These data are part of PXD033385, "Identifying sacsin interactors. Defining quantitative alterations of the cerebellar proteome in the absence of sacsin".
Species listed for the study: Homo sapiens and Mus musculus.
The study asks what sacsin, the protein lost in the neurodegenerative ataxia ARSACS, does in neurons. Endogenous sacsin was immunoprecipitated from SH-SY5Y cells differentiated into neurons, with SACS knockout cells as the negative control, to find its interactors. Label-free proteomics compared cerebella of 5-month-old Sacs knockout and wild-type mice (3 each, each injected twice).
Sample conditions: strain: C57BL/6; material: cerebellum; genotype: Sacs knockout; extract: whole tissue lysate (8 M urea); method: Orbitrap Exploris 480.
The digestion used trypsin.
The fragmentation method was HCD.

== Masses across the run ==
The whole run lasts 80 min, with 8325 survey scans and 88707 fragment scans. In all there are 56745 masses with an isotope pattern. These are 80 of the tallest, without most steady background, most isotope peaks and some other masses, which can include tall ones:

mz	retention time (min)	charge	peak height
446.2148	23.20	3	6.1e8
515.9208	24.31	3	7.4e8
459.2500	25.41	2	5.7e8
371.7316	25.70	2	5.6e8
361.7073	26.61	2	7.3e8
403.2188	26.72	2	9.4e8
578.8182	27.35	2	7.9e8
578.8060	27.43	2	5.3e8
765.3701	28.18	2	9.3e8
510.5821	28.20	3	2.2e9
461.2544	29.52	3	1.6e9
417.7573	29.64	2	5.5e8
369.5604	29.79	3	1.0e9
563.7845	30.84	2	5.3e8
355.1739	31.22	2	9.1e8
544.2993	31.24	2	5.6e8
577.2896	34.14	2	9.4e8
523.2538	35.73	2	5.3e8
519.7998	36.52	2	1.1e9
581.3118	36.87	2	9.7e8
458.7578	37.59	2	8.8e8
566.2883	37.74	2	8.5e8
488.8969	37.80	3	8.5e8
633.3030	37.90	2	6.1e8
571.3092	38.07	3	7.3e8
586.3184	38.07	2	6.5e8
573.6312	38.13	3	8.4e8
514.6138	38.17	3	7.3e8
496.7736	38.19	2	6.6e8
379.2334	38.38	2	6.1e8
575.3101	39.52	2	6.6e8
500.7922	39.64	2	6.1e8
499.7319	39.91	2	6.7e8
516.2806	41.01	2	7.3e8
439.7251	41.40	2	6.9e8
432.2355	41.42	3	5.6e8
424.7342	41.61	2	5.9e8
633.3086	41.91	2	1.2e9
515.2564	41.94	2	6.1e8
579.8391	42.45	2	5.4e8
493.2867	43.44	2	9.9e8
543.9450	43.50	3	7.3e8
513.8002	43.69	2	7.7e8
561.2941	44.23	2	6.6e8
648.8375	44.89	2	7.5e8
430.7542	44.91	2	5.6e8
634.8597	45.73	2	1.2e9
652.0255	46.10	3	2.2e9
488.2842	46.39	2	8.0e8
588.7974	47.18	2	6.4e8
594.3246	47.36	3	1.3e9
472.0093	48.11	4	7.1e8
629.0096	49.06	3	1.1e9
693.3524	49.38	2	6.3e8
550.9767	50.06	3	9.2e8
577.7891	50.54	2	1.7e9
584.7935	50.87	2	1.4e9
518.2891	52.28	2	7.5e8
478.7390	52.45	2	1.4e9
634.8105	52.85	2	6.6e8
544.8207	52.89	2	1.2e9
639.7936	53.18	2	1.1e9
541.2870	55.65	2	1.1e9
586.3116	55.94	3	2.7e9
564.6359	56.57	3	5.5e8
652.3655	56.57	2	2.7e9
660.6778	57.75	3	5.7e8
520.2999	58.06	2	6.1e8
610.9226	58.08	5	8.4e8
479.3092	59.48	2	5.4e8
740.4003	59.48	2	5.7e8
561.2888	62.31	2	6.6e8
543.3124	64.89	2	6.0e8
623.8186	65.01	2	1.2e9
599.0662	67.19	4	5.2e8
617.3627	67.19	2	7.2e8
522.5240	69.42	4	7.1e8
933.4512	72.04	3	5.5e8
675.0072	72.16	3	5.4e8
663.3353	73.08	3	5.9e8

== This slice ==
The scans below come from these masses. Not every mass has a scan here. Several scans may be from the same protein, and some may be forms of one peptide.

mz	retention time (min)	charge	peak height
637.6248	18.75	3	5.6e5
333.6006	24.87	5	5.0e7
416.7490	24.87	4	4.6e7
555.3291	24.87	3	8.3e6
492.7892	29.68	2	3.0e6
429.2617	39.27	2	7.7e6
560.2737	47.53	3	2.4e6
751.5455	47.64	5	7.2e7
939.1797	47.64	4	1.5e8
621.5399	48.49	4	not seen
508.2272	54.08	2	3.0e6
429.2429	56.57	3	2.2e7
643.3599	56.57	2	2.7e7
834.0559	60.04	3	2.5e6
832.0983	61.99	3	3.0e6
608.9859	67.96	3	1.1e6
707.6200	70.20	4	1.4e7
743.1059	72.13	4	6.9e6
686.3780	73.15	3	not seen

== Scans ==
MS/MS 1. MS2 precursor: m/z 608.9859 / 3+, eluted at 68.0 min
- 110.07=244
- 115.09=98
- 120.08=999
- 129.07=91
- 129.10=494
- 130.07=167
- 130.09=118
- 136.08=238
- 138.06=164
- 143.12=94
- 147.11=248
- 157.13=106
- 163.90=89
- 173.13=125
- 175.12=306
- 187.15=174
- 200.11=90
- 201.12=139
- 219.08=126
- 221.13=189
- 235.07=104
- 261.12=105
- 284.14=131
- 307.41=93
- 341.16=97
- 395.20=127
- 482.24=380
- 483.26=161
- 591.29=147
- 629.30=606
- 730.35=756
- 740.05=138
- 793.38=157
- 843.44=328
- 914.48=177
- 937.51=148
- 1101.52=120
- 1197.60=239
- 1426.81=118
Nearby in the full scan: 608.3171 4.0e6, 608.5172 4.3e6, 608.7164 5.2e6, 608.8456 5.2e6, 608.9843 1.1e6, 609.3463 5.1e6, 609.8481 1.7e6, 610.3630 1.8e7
First choice: no reliable match

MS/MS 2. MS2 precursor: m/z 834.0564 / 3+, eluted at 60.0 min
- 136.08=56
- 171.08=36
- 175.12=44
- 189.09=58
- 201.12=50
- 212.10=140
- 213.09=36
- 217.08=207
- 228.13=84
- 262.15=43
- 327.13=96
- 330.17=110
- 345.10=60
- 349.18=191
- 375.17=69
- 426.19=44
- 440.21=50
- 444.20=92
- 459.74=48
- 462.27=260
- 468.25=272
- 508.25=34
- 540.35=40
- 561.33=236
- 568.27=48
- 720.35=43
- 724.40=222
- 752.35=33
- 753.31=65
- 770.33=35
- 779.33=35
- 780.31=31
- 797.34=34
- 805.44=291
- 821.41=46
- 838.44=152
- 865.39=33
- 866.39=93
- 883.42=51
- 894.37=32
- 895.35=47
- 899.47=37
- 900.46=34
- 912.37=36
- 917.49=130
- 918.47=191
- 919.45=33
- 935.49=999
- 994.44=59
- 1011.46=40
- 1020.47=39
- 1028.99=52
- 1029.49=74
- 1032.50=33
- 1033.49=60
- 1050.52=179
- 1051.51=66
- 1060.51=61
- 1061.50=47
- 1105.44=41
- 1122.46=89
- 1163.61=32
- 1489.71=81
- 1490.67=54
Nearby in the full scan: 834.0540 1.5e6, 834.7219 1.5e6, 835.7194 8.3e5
First choice: TDLNPDNLQGGD[-18.0106]DLDPNYVLSSR
Confidence: weak, 45%
Lower-ranked matches: TDLNPDNLQGGDD[-18.0106]LDPNYVLSSR [weak, 45%]; none of these [very weak, 10%]
Too few site-determining ions to place the modification firmly.
Protein: Creatine kinase B-type (Ckb, Q04447)
Fragment ions for the leading candidate: 175.12 = y1 +R, 262.15 = y2 +S, 349.18 = y3 +S, 462.27 = y4 +L, 561.33 = y5 +V, 724.40 = y6 +Y, 838.44 = y7 +N, 935.49 = y8 +P, 468.25 = y8 2+, 1050.52 = y9 +D, 1163.61 = y10 +L, 1489.71 = y14, 1028.99 = y19 2+, 217.08 = b2 +TD, 330.17 = b3 +L, 444.20 = b4 +N, 770.33 = b7 +PDN, 883.42 = b8 +L, 1011.46 = b9 +Q, 821.41 = y7-NH3, 917.49 = y8-H2O, 918.47 = y8-NH3, 459.74 = y8-NH3 2+, 1032.50 = y9-H2O, 1033.49 = y9-NH3, 1020.47 = y19-NH3 2+, 426.19 = b4-H2O, 753.31 = b7-NH3, 866.39 = b8-NH3, 994.44 = b9-NH3, 189.09 = a2, 201.12 = int. LS, 212.10 = int. NP, 213.09 = int. PD, 228.13 = int. LN, 327.13 = int. NPD, 375.17 = int. PNY, 440.21 = int. DLNP, 568.27 = int. PDNLQ, 136.08 = immonium Y, 1029.49 = y19 2+ iso1

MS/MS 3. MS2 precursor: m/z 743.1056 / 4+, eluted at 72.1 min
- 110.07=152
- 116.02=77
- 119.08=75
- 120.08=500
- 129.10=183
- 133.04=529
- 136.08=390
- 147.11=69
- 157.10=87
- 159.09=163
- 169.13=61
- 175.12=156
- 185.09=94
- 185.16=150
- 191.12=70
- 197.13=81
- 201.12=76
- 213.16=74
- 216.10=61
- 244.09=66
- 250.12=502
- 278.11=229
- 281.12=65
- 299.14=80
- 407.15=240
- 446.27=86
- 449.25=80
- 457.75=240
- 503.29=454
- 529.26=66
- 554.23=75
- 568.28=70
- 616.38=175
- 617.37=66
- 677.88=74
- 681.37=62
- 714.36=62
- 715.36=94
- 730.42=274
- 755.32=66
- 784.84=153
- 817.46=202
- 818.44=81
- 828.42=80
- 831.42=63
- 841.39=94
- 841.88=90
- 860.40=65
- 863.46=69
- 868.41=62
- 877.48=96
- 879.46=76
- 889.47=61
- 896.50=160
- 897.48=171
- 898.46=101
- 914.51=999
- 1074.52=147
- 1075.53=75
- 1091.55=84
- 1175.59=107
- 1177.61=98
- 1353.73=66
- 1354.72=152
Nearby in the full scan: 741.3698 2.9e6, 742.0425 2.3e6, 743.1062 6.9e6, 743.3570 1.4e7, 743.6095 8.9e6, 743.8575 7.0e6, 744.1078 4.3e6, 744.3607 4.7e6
First choice: NYEFM[+15.9949]WNPHLGYILTC[+57.0215]PSNLGTGLR
Confidence: very strong, 99%
Protein: Creatine kinase B-type (Ckb, Q04447)
Fragment ions: 175.12 = y1 +R, 446.27 = y4 +TGL, 503.29 = y5 +G, 616.38 = y6 +L, 730.42 = y7 +N, 817.46 = y8 +S, 914.51 = y9 +P, 457.75 = y9 2+, 1074.52 = y10 +C[+57.0215], 1175.59 = y11 +T, 278.11 = b2 +NY, 407.15 = b3 +E, 554.23 = b4 +F, 784.84 = b12 2+, 841.39 = b13 2+ +I, 896.50 = y9-H2O, 897.48 = y9-NH3, 449.25 = y9-NH3 2+, 529.26 = y10-NH3 2+, 250.12 = a2, 157.10 = int. PS-CO, 185.09 = int. PS, 216.10 = int. GTG, 281.12 = int. PSN-H2O, 299.14 = int. PSN, 681.37 = int. PHLGYI, 110.07 = immonium H, 120.08 = immonium F, 133.04 = immonium C(cam), 136.08 = immonium Y, 159.09 = immonium W

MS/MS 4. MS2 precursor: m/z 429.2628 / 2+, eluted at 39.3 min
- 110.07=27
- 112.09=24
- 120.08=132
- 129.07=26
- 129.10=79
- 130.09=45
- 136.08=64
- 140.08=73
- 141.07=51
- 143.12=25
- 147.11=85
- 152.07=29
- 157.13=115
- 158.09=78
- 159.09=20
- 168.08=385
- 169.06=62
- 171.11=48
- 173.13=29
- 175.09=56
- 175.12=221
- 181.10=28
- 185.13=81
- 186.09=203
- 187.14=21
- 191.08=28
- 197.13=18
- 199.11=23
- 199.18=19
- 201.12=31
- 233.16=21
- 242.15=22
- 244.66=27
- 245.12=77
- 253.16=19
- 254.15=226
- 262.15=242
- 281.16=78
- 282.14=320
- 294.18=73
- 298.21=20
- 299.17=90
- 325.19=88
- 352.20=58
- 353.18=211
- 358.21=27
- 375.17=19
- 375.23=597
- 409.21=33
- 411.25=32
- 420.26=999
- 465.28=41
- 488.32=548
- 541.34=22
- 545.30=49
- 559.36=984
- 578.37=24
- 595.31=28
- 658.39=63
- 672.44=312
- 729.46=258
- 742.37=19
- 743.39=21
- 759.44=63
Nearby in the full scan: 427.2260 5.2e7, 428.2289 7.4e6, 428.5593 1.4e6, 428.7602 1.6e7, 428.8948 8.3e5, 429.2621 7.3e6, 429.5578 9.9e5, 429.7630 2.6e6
First choice: QGIALLSR
Confidence: very strong, 99%
Protein: Sorting nexin-30 (Snx30, Q8CE50)
Fragment ions: 175.12 = y1 +R, 262.15 = y2 +S, 375.23 = y3 +L, 488.32 = y4 +L, 244.66 = y4 2+, 559.36 = y5 +A, 672.44 = y6 +I, 729.46 = y7 +G, 186.09 = b2 +QG, 299.17 = b3 +I, 245.12 = y2-NH3, 358.21 = y3-NH3, 541.34 = y5-H2O, 168.08 = b2-H2O, 169.06 = b2-NH3, 281.16 = b3-H2O, 282.14 = b3-NH3, 352.20 = b4-H2O, 353.18 = b4-NH3, 465.28 = b5-H2O, 578.37 = b6-H2O, 158.09 = a2, 420.26 = precursor-H2O 2+, 143.12 = int. GI-CO, 157.13 = int. IA-CO, 171.11 = int. GI, 173.13 = int. LS-CO, 185.13 = int. IA, 201.12 = int. LS, 242.15 = int. GIA, 298.21 = int. IAL, 112.09 = immonium R-NH3

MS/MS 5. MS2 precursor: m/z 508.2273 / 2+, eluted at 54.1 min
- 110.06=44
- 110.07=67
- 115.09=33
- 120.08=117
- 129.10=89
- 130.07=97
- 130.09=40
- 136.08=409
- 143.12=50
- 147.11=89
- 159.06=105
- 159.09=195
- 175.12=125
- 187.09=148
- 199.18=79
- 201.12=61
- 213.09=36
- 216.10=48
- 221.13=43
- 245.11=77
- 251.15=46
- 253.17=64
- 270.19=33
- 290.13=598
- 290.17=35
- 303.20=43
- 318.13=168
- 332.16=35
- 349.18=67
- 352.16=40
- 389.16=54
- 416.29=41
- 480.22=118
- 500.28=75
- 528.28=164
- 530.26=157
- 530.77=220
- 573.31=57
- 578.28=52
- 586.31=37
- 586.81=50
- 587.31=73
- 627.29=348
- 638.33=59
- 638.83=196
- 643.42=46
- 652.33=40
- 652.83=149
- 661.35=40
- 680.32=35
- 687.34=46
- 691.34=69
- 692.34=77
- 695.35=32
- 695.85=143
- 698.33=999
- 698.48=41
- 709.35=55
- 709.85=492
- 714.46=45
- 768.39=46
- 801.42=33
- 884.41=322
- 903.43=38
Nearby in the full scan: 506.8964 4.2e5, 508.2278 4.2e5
First choice: MWAFMSSR
Confidence: very strong, 99%
Protein: Glutamate receptor ionotropic, kainate 2 (Grik2, P39087) (or a close relative)
Fragment ions: 175.12 = y1 +R, 349.18 = y3 +SS, 480.22 = y4 +M, 627.29 = y5 +F, 698.33 = y6 +A, 884.41 = y7 +W, 318.13 = b2 +MW, 389.16 = b3 +A, 332.16 = y3-NH3, 680.32 = y6-H2O, 290.13 = a2, 120.08 = immonium F, 159.09 = immonium W

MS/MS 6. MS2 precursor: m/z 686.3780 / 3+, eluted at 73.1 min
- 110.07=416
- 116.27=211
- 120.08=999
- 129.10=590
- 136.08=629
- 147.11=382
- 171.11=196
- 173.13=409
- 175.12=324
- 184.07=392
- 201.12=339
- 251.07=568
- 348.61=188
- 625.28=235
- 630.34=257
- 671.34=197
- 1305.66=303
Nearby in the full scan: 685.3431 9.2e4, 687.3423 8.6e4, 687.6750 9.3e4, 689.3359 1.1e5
First choice: no confident match

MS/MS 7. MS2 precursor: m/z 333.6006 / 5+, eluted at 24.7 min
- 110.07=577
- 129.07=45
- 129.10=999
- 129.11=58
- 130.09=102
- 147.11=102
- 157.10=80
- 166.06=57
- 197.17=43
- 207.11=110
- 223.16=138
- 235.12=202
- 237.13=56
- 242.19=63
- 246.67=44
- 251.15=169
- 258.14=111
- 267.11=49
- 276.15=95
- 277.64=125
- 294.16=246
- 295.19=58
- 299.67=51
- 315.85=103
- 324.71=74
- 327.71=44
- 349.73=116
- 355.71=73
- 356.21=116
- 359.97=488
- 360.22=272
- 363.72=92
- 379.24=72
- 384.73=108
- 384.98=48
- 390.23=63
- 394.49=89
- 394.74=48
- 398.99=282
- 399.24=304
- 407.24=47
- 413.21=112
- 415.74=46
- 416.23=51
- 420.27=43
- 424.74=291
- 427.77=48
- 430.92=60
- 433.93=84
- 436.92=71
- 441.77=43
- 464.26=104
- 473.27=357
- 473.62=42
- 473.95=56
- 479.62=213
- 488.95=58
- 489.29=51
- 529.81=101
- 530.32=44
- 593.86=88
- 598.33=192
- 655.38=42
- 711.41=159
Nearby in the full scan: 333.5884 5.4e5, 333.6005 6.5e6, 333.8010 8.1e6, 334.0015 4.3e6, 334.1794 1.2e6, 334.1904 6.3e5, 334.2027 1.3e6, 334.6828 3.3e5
First choice: AGVHIKLPHLGKHEK
Confidence: very strong, 99%
Protein: Creatine kinase B-type (Ckb, Q04447)
Fragment ions: 147.11 = y1 +K, 276.15 = y2 +E, 413.21 = y3 +H, 207.11 = y3 2+, 598.33 = y5 +GK, 299.67 = y5 2+, 711.41 = y6 +L, 356.21 = y6 2+, 424.74 = y7 2+ +H, 473.27 = y8 2+ +P, 315.85 = y8 3+, 529.81 = y9 2+ +L, 593.86 = y10 2+ +K, 433.93 = y11 3+ +I, 479.62 = y12 3+ +H, 129.07 = b2 +AG, 129.10 = y1-H2O, 130.09 = y1-NH3, 258.14 = y2-H2O, 415.74 = y7-H2O 2+, 416.23 = y7-NH3 2+, 464.26 = y8-H2O 2+, 294.16 = int. GVH, 379.24 = int. HIK, 407.24 = int. GVHI, 110.07 = immonium H

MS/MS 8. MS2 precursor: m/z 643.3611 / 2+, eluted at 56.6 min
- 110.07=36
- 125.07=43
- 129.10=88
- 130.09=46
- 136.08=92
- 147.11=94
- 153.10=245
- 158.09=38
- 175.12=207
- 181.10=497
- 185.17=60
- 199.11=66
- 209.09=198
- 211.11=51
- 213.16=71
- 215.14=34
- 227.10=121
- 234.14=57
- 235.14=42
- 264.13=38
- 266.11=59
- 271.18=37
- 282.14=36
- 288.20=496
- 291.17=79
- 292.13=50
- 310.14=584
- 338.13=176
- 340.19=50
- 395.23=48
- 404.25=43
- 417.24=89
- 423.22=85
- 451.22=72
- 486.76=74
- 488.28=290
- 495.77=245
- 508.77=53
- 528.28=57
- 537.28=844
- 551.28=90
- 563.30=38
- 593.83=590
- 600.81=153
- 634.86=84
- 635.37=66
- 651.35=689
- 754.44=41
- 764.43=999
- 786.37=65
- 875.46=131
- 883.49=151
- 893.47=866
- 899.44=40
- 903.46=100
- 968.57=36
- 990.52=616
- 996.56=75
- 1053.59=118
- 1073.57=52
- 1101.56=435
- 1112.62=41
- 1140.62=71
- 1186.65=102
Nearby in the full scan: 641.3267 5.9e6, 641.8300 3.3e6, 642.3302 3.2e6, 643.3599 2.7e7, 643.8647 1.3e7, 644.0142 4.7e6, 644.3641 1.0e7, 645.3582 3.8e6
First choice: VLT[-18.0106]PELYAELR
Confidence: strong, 90%
Protein: Creatine kinase B-type (Ckb, Q04447)
Fragment ions: 175.12 = y1 +R, 288.20 = y2 +L, 417.24 = y3 +E, 488.28 = y4 +A, 651.35 = y5 +Y, 764.43 = y6 +L, 893.47 = y7 +E, 990.52 = y8 +P, 495.77 = y8 2+, 1073.57 = y9 +T[-18.0106], 537.28 = y9 2+, 1186.65 = y10 +L, 593.83 = y10 2+, 213.16 = b2 +VL, 635.37 = b6, 158.09 = y1-NH3, 271.18 = y2-NH3, 875.46 = y7-H2O, 486.76 = y8-H2O 2+, 528.28 = y9-H2O 2+, 185.17 = a2, 153.10 = int. T[-18.0106]P-CO, 181.10 = int. T[-18.0106]P, 199.11 = int. PE-CO, 209.09 = int. PE-H2O, 227.10 = int. PE, 292.13 = int. T[-18.0106]PE-H2O, 310.14 = int. T[-18.0106]PE, 340.19 = int. PEL, 423.22 = int. LT[-18.0106]PE, 136.08 = immonium Y

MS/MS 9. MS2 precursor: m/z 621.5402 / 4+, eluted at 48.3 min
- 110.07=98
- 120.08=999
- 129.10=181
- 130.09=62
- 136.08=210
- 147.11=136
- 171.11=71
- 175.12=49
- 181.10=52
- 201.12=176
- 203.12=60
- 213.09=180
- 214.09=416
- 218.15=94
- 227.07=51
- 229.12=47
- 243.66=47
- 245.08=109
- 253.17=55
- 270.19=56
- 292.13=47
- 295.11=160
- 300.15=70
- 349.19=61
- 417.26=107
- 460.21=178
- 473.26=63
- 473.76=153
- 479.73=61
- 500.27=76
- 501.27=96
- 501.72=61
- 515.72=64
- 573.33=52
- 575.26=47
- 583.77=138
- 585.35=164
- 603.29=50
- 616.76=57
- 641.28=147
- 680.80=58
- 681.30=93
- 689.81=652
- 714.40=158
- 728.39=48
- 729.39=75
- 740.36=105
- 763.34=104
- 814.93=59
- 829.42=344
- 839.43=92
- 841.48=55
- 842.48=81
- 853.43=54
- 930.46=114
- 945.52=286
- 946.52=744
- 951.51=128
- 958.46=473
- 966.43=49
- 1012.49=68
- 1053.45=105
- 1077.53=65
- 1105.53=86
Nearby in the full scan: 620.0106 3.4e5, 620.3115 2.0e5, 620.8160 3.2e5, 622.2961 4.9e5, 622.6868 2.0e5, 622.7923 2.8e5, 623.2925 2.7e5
First choice: LRFPAEDEFPDLSS[+27.9949]HNNHMAK
Confidence: moderate, 70%
Lower-ranked matches: LRFPAEDEFPDLS[+27.9949]SHNNHMAK [very weak, 15%]; none of these [very weak, 15%]
Too few site-determining ions to place the modification firmly.
Protein: Creatine kinase B-type (Ckb, Q04447)
Fragment ions for the leading candidate: 147.11 = y1 +K, 218.15 = y2 +A, 349.19 = y3 +M, 966.43 = y8, 1053.45 = y9 +S, 583.77 = y10 2+ +L, 641.28 = y11 2+ +D, 689.81 = y12 2+ +P, 460.21 = y12 3+, 763.34 = y13 2+ +F, 270.19 = b2 +LR, 417.26 = b3 +F, 585.35 = b5 +PA, 714.40 = b6 +E, 829.42 = b7 +D, 958.46 = b8 +E, 479.73 = b8 2+, 1105.53 = b9 +F, 129.10 = y1-H2O, 130.09 = y1-NH3, 201.12 = y2-NH3, 575.26 = y10-NH3 2+, 680.80 = y12-H2O 2+, 681.30 = y12-NH3 2+, 253.17 = b2-NH3, 930.46 = a8, 1077.53 = a9, 213.09 = int. PD, 227.07 = int. ED-H2O, 229.12 = int. DL, 245.08 = int. ED, 110.07 = immonium H, 120.08 = immonium F

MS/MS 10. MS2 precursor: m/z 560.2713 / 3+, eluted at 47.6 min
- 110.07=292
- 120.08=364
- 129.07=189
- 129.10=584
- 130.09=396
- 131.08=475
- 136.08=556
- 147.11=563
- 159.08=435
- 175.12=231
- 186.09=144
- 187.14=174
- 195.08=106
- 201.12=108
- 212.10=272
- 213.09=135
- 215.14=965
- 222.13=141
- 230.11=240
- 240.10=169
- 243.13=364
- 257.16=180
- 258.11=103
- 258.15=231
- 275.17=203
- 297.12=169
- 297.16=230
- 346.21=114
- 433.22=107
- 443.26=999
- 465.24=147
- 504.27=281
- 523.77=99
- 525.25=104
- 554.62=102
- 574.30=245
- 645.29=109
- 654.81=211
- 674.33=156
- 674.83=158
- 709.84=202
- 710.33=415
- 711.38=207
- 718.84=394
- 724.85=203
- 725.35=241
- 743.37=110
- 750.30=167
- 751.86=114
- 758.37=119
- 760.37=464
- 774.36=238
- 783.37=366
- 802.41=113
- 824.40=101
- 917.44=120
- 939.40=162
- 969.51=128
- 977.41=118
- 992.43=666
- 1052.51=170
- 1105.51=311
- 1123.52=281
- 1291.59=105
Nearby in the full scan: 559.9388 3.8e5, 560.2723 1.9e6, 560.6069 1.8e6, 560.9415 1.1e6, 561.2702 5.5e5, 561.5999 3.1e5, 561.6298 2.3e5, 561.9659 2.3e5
First choice: LEQGQAIDDLMPAQK + a sodium ion in place of a proton (+21.982 Da) (site open)
Confidence: strong, 90%
Protein: Creatine kinase B-type (Ckb, Q04447)
Fragment ions: 147.11 = y1 +K, 275.17 = y2 +Q, 346.21 = y3 +A, 443.26 = y4 +P, 222.13 = y4 2+, 574.30 = y5 +M, 802.41 = y7 +DL, 1052.51 = y9 +ID[+21.9819], 654.81 = y12 2+ +GQA, 718.84 = y13 2+ +Q, 783.37 = y14 2+ +E, 243.13 = b2 +LE, 992.43 = b9, 1105.51 = b10 +L, 129.10 = y1-H2O, 130.09 = y1-NH3, 257.16 = y2-H2O, 258.15 = y2-NH3, 1291.59 = y12-NH3, 709.84 = y13-H2O 2+, 710.33 = y13-NH3 2+, 774.36 = y14-H2O 2+, 215.14 = a2, 186.09 = int. QG, 230.11 = int. EQ-CO, 240.10 = int. EQ-H2O, 258.11 = int. EQ, 297.16 = int. PAQ

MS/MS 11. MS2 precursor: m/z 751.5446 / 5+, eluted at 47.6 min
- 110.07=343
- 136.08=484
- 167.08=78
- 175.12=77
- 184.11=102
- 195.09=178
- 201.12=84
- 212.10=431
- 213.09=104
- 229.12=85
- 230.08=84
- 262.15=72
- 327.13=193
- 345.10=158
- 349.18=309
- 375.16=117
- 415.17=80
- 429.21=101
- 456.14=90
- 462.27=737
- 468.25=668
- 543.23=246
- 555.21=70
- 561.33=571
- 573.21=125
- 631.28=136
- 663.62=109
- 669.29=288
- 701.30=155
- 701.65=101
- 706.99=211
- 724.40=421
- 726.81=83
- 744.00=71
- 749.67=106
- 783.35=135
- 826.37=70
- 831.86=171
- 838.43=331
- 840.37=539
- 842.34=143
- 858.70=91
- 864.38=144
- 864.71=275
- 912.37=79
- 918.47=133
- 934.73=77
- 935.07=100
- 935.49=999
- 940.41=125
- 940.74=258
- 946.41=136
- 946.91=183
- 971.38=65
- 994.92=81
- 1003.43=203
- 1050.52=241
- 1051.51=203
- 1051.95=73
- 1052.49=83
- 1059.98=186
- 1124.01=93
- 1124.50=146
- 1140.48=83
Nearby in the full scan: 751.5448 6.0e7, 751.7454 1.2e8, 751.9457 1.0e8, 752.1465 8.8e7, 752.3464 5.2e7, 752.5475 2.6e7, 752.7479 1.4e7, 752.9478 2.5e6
First choice: HGGYQPSDEHKTDLNPDNLQGGDDLDPNYVLSSR
Confidence: very strong, 99%
Protein: Creatine kinase B-type (Ckb, Q04447)
Fragment ions: 175.12 = y1 +R, 262.15 = y2 +S, 349.18 = y3 +S, 462.27 = y4 +L, 561.33 = y5 +V, 724.40 = y6 +Y, 838.43 = y7 +N, 935.49 = y8 +P, 468.25 = y8 2+, 1050.52 = y9 +D, 195.09 = b2 +HG, 415.17 = b4 +GY, 543.23 = b5 +Q, 842.34 = b8 +PSD, 971.38 = b9 +E, 669.29 = b12 2+ +HKT, 726.81 = b13 2+ +D, 783.35 = b14 2+ +L, 840.37 = b15 2+ +N, 946.41 = b17 2+ +PD, 631.28 = b17 3+, 1003.43 = b18 2+ +N, 1059.98 = b19 2+ +L, 706.99 = b19 3+, 1124.01 = b20 2+ +Q, 749.67 = b20 3+, 864.38 = b24 3+, 940.41 = b26 3+ +LD, 918.47 = y8-NH3, 831.86 = b15-NH3 2+, 994.92 = b18-NH3 2+, 184.11 = int. NP-CO, 201.12 = int. LS, 212.10 = int. NP, 213.09 = int. PD, 229.12 = int. DL, 230.08 = int. DN, 327.13 = int. NPD, 345.10 = int. GGDD, 375.16 = int. PNY, 110.07 = immonium H, 136.08 = immonium Y, 864.71 = b24 3+ iso1, 940.74 = b26 3+ iso1, 946.91 = b17 2+ iso1, 1124.50 = b20 2+ iso1

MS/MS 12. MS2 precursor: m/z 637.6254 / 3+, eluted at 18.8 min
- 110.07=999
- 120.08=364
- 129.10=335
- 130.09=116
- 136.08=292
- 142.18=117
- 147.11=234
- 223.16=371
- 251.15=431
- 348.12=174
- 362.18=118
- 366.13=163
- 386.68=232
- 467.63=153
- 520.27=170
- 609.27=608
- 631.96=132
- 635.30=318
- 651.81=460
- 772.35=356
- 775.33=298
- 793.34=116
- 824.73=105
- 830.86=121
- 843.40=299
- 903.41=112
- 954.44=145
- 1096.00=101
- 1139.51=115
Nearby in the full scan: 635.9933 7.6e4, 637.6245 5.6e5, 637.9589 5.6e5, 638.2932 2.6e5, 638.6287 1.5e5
First choice: HLENDPSFQAHDTSGQK
Confidence: very strong, 99%
Protein: E3 SUMO-protein ligase RanBP2 (Ranbp2, Q9ERU9)
Fragment ions: 147.11 = y1 +K, 520.27 = y5, 635.30 = y6 +D, 772.35 = y7 +H, 386.68 = y7 2+, 843.40 = y8 +A, 651.81 = y12 2+, 830.86 = y15 2+ +END, 251.15 = b2 +HL, 609.27 = b5 +END, 793.34 = b7 +PS, 1139.51 = b10 +FQA, 129.10 = y1-H2O, 130.09 = y1-NH3, 954.44 = y9-NH3, 362.18 = b3-H2O, 775.33 = b7-H2O, 223.16 = a2, 631.96 = precursor-NH3 3+, 110.07 = immonium H, 120.08 = immonium F

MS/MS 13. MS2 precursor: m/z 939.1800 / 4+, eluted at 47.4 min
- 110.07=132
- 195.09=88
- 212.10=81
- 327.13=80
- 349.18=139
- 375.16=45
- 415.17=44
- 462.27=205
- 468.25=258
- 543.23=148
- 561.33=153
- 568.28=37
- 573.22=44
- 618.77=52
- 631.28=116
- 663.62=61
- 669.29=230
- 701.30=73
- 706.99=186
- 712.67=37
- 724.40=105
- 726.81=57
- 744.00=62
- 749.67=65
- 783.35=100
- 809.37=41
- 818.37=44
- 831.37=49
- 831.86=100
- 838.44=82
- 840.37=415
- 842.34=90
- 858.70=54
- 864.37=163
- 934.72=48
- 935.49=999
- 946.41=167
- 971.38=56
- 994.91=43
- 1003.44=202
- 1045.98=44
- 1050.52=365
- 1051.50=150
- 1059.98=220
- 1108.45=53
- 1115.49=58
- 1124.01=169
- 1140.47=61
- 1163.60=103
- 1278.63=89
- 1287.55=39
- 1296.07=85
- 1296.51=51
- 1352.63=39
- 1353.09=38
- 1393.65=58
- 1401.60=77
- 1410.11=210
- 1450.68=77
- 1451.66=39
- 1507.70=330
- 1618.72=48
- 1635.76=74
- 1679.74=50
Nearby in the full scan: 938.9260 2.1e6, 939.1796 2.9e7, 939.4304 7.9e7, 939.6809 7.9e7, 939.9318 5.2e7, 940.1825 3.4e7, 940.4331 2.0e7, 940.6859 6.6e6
Same neutral mass as scan 11, in a different charge state and at about the same time. The peaks in common include scan 11's y3, y4, y5, y6, y7, y8, y8 2+ and y9.
First choice: HGGYQPSDEHKTDLNPDNLQGGDDLDPNYVLSSR
Confidence: very strong, 99%
Protein: Creatine kinase B-type (Ckb, Q04447)
Fragment ions: 349.18 = y3 +SSR, 462.27 = y4 +L, 561.33 = y5 +V, 724.40 = y6 +Y, 838.44 = y7 +N, 935.49 = y8 +P, 468.25 = y8 2+, 1050.52 = y9 +D, 1163.60 = y10 +L, 1278.63 = y11 +D, 1393.65 = y12 +D, 1450.68 = y13 +G, 1507.70 = y14 +G, 1635.76 = y15 +Q, 195.09 = b2 +HG, 415.17 = b4 +GY, 543.23 = b5 +Q, 842.34 = b8 +PSD, 971.38 = b9 +E, 1108.45 = b10 +H, 618.77 = b11 2+ +K, 669.29 = b12 2+ +T, 726.81 = b13 2+ +D, 783.35 = b14 2+ +L, 1679.74 = b15 +N, 840.37 = b15 2+, 946.41 = b17 2+ +PD, 631.28 = b17 3+, 1003.44 = b18 2+ +N, 1059.98 = b19 2+ +L, 706.99 = b19 3+, 1124.01 = b20 2+ +Q, 749.67 = b20 3+, 864.37 = b24 3+, 1410.11 = b26 2+ +LD, 1618.72 = y15-NH3, 809.37 = y15-H2O 2+, 831.37 = b15-H2O 2+, 831.86 = b15-NH3 2+, 994.91 = b18-NH3 2+, 1115.49 = b20-NH3 2+, 1287.55 = b24-NH3 2+, 1401.60 = b26-NH3 2+, 212.10 = int. NP, 327.13 = int. NPD, 375.16 = int. PNY, 568.28 = int. PDNLQ, 110.07 = immonium H

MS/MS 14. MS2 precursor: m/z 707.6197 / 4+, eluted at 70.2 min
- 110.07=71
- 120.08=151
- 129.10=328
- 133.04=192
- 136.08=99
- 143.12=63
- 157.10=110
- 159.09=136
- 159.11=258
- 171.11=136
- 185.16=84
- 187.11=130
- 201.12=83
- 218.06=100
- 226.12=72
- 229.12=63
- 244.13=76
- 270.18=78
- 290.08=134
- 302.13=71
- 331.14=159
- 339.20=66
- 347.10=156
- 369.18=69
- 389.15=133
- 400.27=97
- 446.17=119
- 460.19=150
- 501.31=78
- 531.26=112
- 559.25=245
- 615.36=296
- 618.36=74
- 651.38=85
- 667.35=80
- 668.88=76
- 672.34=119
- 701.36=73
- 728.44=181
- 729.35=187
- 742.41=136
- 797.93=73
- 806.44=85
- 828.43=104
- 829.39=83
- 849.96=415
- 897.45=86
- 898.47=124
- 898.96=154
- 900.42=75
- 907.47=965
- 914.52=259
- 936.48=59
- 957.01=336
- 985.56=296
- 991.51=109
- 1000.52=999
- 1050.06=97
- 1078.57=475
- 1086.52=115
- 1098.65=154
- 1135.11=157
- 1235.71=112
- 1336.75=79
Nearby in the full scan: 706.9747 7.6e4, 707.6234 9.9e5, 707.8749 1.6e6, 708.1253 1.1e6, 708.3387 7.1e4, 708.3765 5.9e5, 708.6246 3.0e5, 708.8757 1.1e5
First choice: LGC[+57.0215]EVLGVSVDSQFTHLAWINTPRK
Confidence: very strong, 99%
Protein: Peroxiredoxin-2 (Prdx2, Q61171)
Fragment ions: 400.27 = y3 +PRK, 501.31 = y4 +T, 615.36 = y5 +N, 728.44 = y6 +I, 914.52 = y7 +W, 985.56 = y8 +A, 1098.65 = y9 +L, 1235.71 = y10 +H, 1336.75 = y11 +T, 668.88 = y11 2+, 742.41 = y12 2+ +F, 806.44 = y13 2+ +Q, 849.96 = y14 2+ +S, 907.47 = y15 2+ +D, 957.01 = y16 2+ +V, 1000.52 = y17 2+ +S, 667.35 = y17 3+, 1050.06 = y18 2+ +V, 1078.57 = y19 2+ +G, 1135.11 = y20 2+ +L, 171.11 = b2 +LG, 331.14 = b3 +C[+57.0215], 460.19 = b4 +E, 559.25 = b5 +V, 672.34 = b6 +L, 828.43 = b8 +GV, 129.10 = y1-H2O, 797.93 = y13-NH3 2+, 898.47 = y15-H2O 2+, 898.96 = y15-NH3 2+, 991.51 = y17-H2O 2+, 897.45 = b9-H2O, 143.12 = a2, 531.26 = a5, 157.10 = int. GV, 159.11 = int. VS-CO, 187.11 = int. VS, 201.12 = int. EV-CO, 218.06 = int. GC[+57.0215], 226.12 = int. GVS-H2O, 229.12 = int. EV, 244.13 = int. GVS, 270.18 = int. VLG, 290.08 = int. C[+57.0215]E, 302.13 = int. SVD, 347.10 = int. GC[+57.0215]E, 389.15 = int. C[+57.0215]EV, 446.17 = int. GC[+57.0215]EV, 110.07 = immonium H, 120.08 = immonium F, 133.04 = immonium C(cam), 159.09 = immonium W

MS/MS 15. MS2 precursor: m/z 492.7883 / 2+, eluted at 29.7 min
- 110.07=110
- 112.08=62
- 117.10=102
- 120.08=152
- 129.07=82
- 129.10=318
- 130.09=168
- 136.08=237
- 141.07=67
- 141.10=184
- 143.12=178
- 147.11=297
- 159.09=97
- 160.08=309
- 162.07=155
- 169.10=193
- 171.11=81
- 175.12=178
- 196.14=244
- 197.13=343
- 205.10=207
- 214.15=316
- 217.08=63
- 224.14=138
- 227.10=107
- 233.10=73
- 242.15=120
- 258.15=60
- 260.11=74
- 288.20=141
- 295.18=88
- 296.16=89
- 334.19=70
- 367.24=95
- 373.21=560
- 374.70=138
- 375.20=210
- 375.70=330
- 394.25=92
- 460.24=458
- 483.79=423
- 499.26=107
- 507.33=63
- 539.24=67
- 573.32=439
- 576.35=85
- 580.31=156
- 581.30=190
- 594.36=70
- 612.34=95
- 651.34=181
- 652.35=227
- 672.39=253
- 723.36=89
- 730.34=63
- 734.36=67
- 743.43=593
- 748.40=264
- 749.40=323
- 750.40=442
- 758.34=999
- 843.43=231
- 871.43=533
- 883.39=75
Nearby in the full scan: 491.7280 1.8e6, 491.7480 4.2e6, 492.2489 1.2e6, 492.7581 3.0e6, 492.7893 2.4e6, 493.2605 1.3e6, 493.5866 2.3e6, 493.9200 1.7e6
First choice: QLAVISPEK
Confidence: very strong, 99%
Protein: Zinc finger RNA-binding protein (Zfr, O88532)
Fragment ions: 147.11 = y1 +K, 373.21 = y3 +PE, 460.24 = y4 +S, 573.32 = y5 +I, 672.39 = y6 +V, 743.43 = y7 +A, 242.15 = b2 +QL, 129.10 = y1-H2O, 130.09 = y1-NH3, 258.15 = y2-H2O, 224.14 = b2-H2O, 295.18 = b3-H2O, 296.16 = b3-NH3, 394.25 = b4-H2O, 507.33 = b5-H2O, 594.36 = b6-H2O, 214.15 = a2, 483.79 = precursor-H2O 2+

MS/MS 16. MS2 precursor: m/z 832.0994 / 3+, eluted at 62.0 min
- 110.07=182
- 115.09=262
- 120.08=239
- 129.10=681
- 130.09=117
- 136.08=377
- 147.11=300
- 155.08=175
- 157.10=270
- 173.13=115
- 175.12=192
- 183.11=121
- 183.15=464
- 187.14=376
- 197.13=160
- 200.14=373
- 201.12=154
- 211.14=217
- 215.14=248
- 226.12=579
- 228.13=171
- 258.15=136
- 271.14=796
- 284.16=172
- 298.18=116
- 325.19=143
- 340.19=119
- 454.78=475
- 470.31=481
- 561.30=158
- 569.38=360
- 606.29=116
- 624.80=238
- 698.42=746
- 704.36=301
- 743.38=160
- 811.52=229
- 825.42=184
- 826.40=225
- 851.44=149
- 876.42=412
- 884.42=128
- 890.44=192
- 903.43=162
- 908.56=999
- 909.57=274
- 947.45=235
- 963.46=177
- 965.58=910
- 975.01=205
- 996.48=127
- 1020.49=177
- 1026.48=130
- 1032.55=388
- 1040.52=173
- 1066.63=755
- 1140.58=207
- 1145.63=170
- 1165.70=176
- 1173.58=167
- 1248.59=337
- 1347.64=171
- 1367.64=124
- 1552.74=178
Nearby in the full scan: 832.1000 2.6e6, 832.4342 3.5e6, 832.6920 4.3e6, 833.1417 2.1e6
First choice: TNGLRTDFDLDVISLKEEGLEK picked at isotope +2
Confidence: weak, 60%
Lower-ranked matches: none of these [weak, 40%]
Protein: Glutamate receptor ionotropic, kainate 2 (Grik2, P39087), if the peptide is right
Fragment ions: 147.11 = y1 +K, 1032.55 = y9, 1145.63 = y10 +I, 1020.49 = b9, 1248.59 = b11 +LD, 624.80 = b11 2+, 1347.64 = b12 +V, 1173.58 = b21 2+, 129.10 = y1-H2O, 130.09 = y1-NH3, 258.15 = y2-H2O, 825.42 = precursor-H2O 3+, 120.08 = immonium F

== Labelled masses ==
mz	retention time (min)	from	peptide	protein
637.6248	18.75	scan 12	HLENDPSFQAHDTSGQK	Ranbp2
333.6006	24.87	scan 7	AGVHIKLPHLGKHEK	Ckb
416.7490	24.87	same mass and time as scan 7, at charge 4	AGVHIKLPHLGKHEK	Ckb
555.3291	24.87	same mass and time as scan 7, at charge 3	AGVHIKLPHLGKHEK	Ckb
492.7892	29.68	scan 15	QLAVISPEK	Zfr
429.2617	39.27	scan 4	QGIALLSR	Snx30
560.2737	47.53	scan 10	LEQGQAIDDLMPAQK with a sodium ion in place of a proton (+21.982 Da); the site is not settled	Ckb
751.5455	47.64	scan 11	HGGYQPSDEHKTDLNPDNLQGGDDLDPNYVLSSR	Ckb
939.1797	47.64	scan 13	HGGYQPSDEHKTDLNPDNLQGGDDLDPNYVLSSR	Ckb
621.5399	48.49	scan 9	LRFPAEDEFPDLSS[+27.9949]HNNHMAK (site uncertain)	Ckb
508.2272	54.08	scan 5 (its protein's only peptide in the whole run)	MWAFMSSR	Grik2 (or a close relative) (rests on one peptide)
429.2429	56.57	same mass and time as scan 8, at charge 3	VLT[-18.0106]PELYAELR	Ckb
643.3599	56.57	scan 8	VLT[-18.0106]PELYAELR	Ckb
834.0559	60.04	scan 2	TDLNPDNLQGGD[-18.0106]DLDPNYVLSSR (site uncertain)	Ckb
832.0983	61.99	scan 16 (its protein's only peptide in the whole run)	TNGLRTDFDLDVISLKEEGLEK picked at isotope +2 (uncertain)	Grik2, if the peptide is right (rests on one peptide)
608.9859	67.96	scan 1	no label	-
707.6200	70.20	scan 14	LGC[+57.0215]EVLGVSVDSQFTHLAWINTPRK	Prdx2
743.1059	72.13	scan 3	NYEFM[+15.9949]WNPHLGYILTC[+57.0215]PSNLGTGLR	Ckb
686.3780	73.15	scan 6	no label	-

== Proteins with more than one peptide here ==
- Scans 2, 3, 7, 8, 9, 10, 11 and 13: 7 peptides of Creatine kinase B-type (Ckb, Q04447). These scans cover residues 12-43, 97-130, 268-307 and 367-381 of its 381 residues.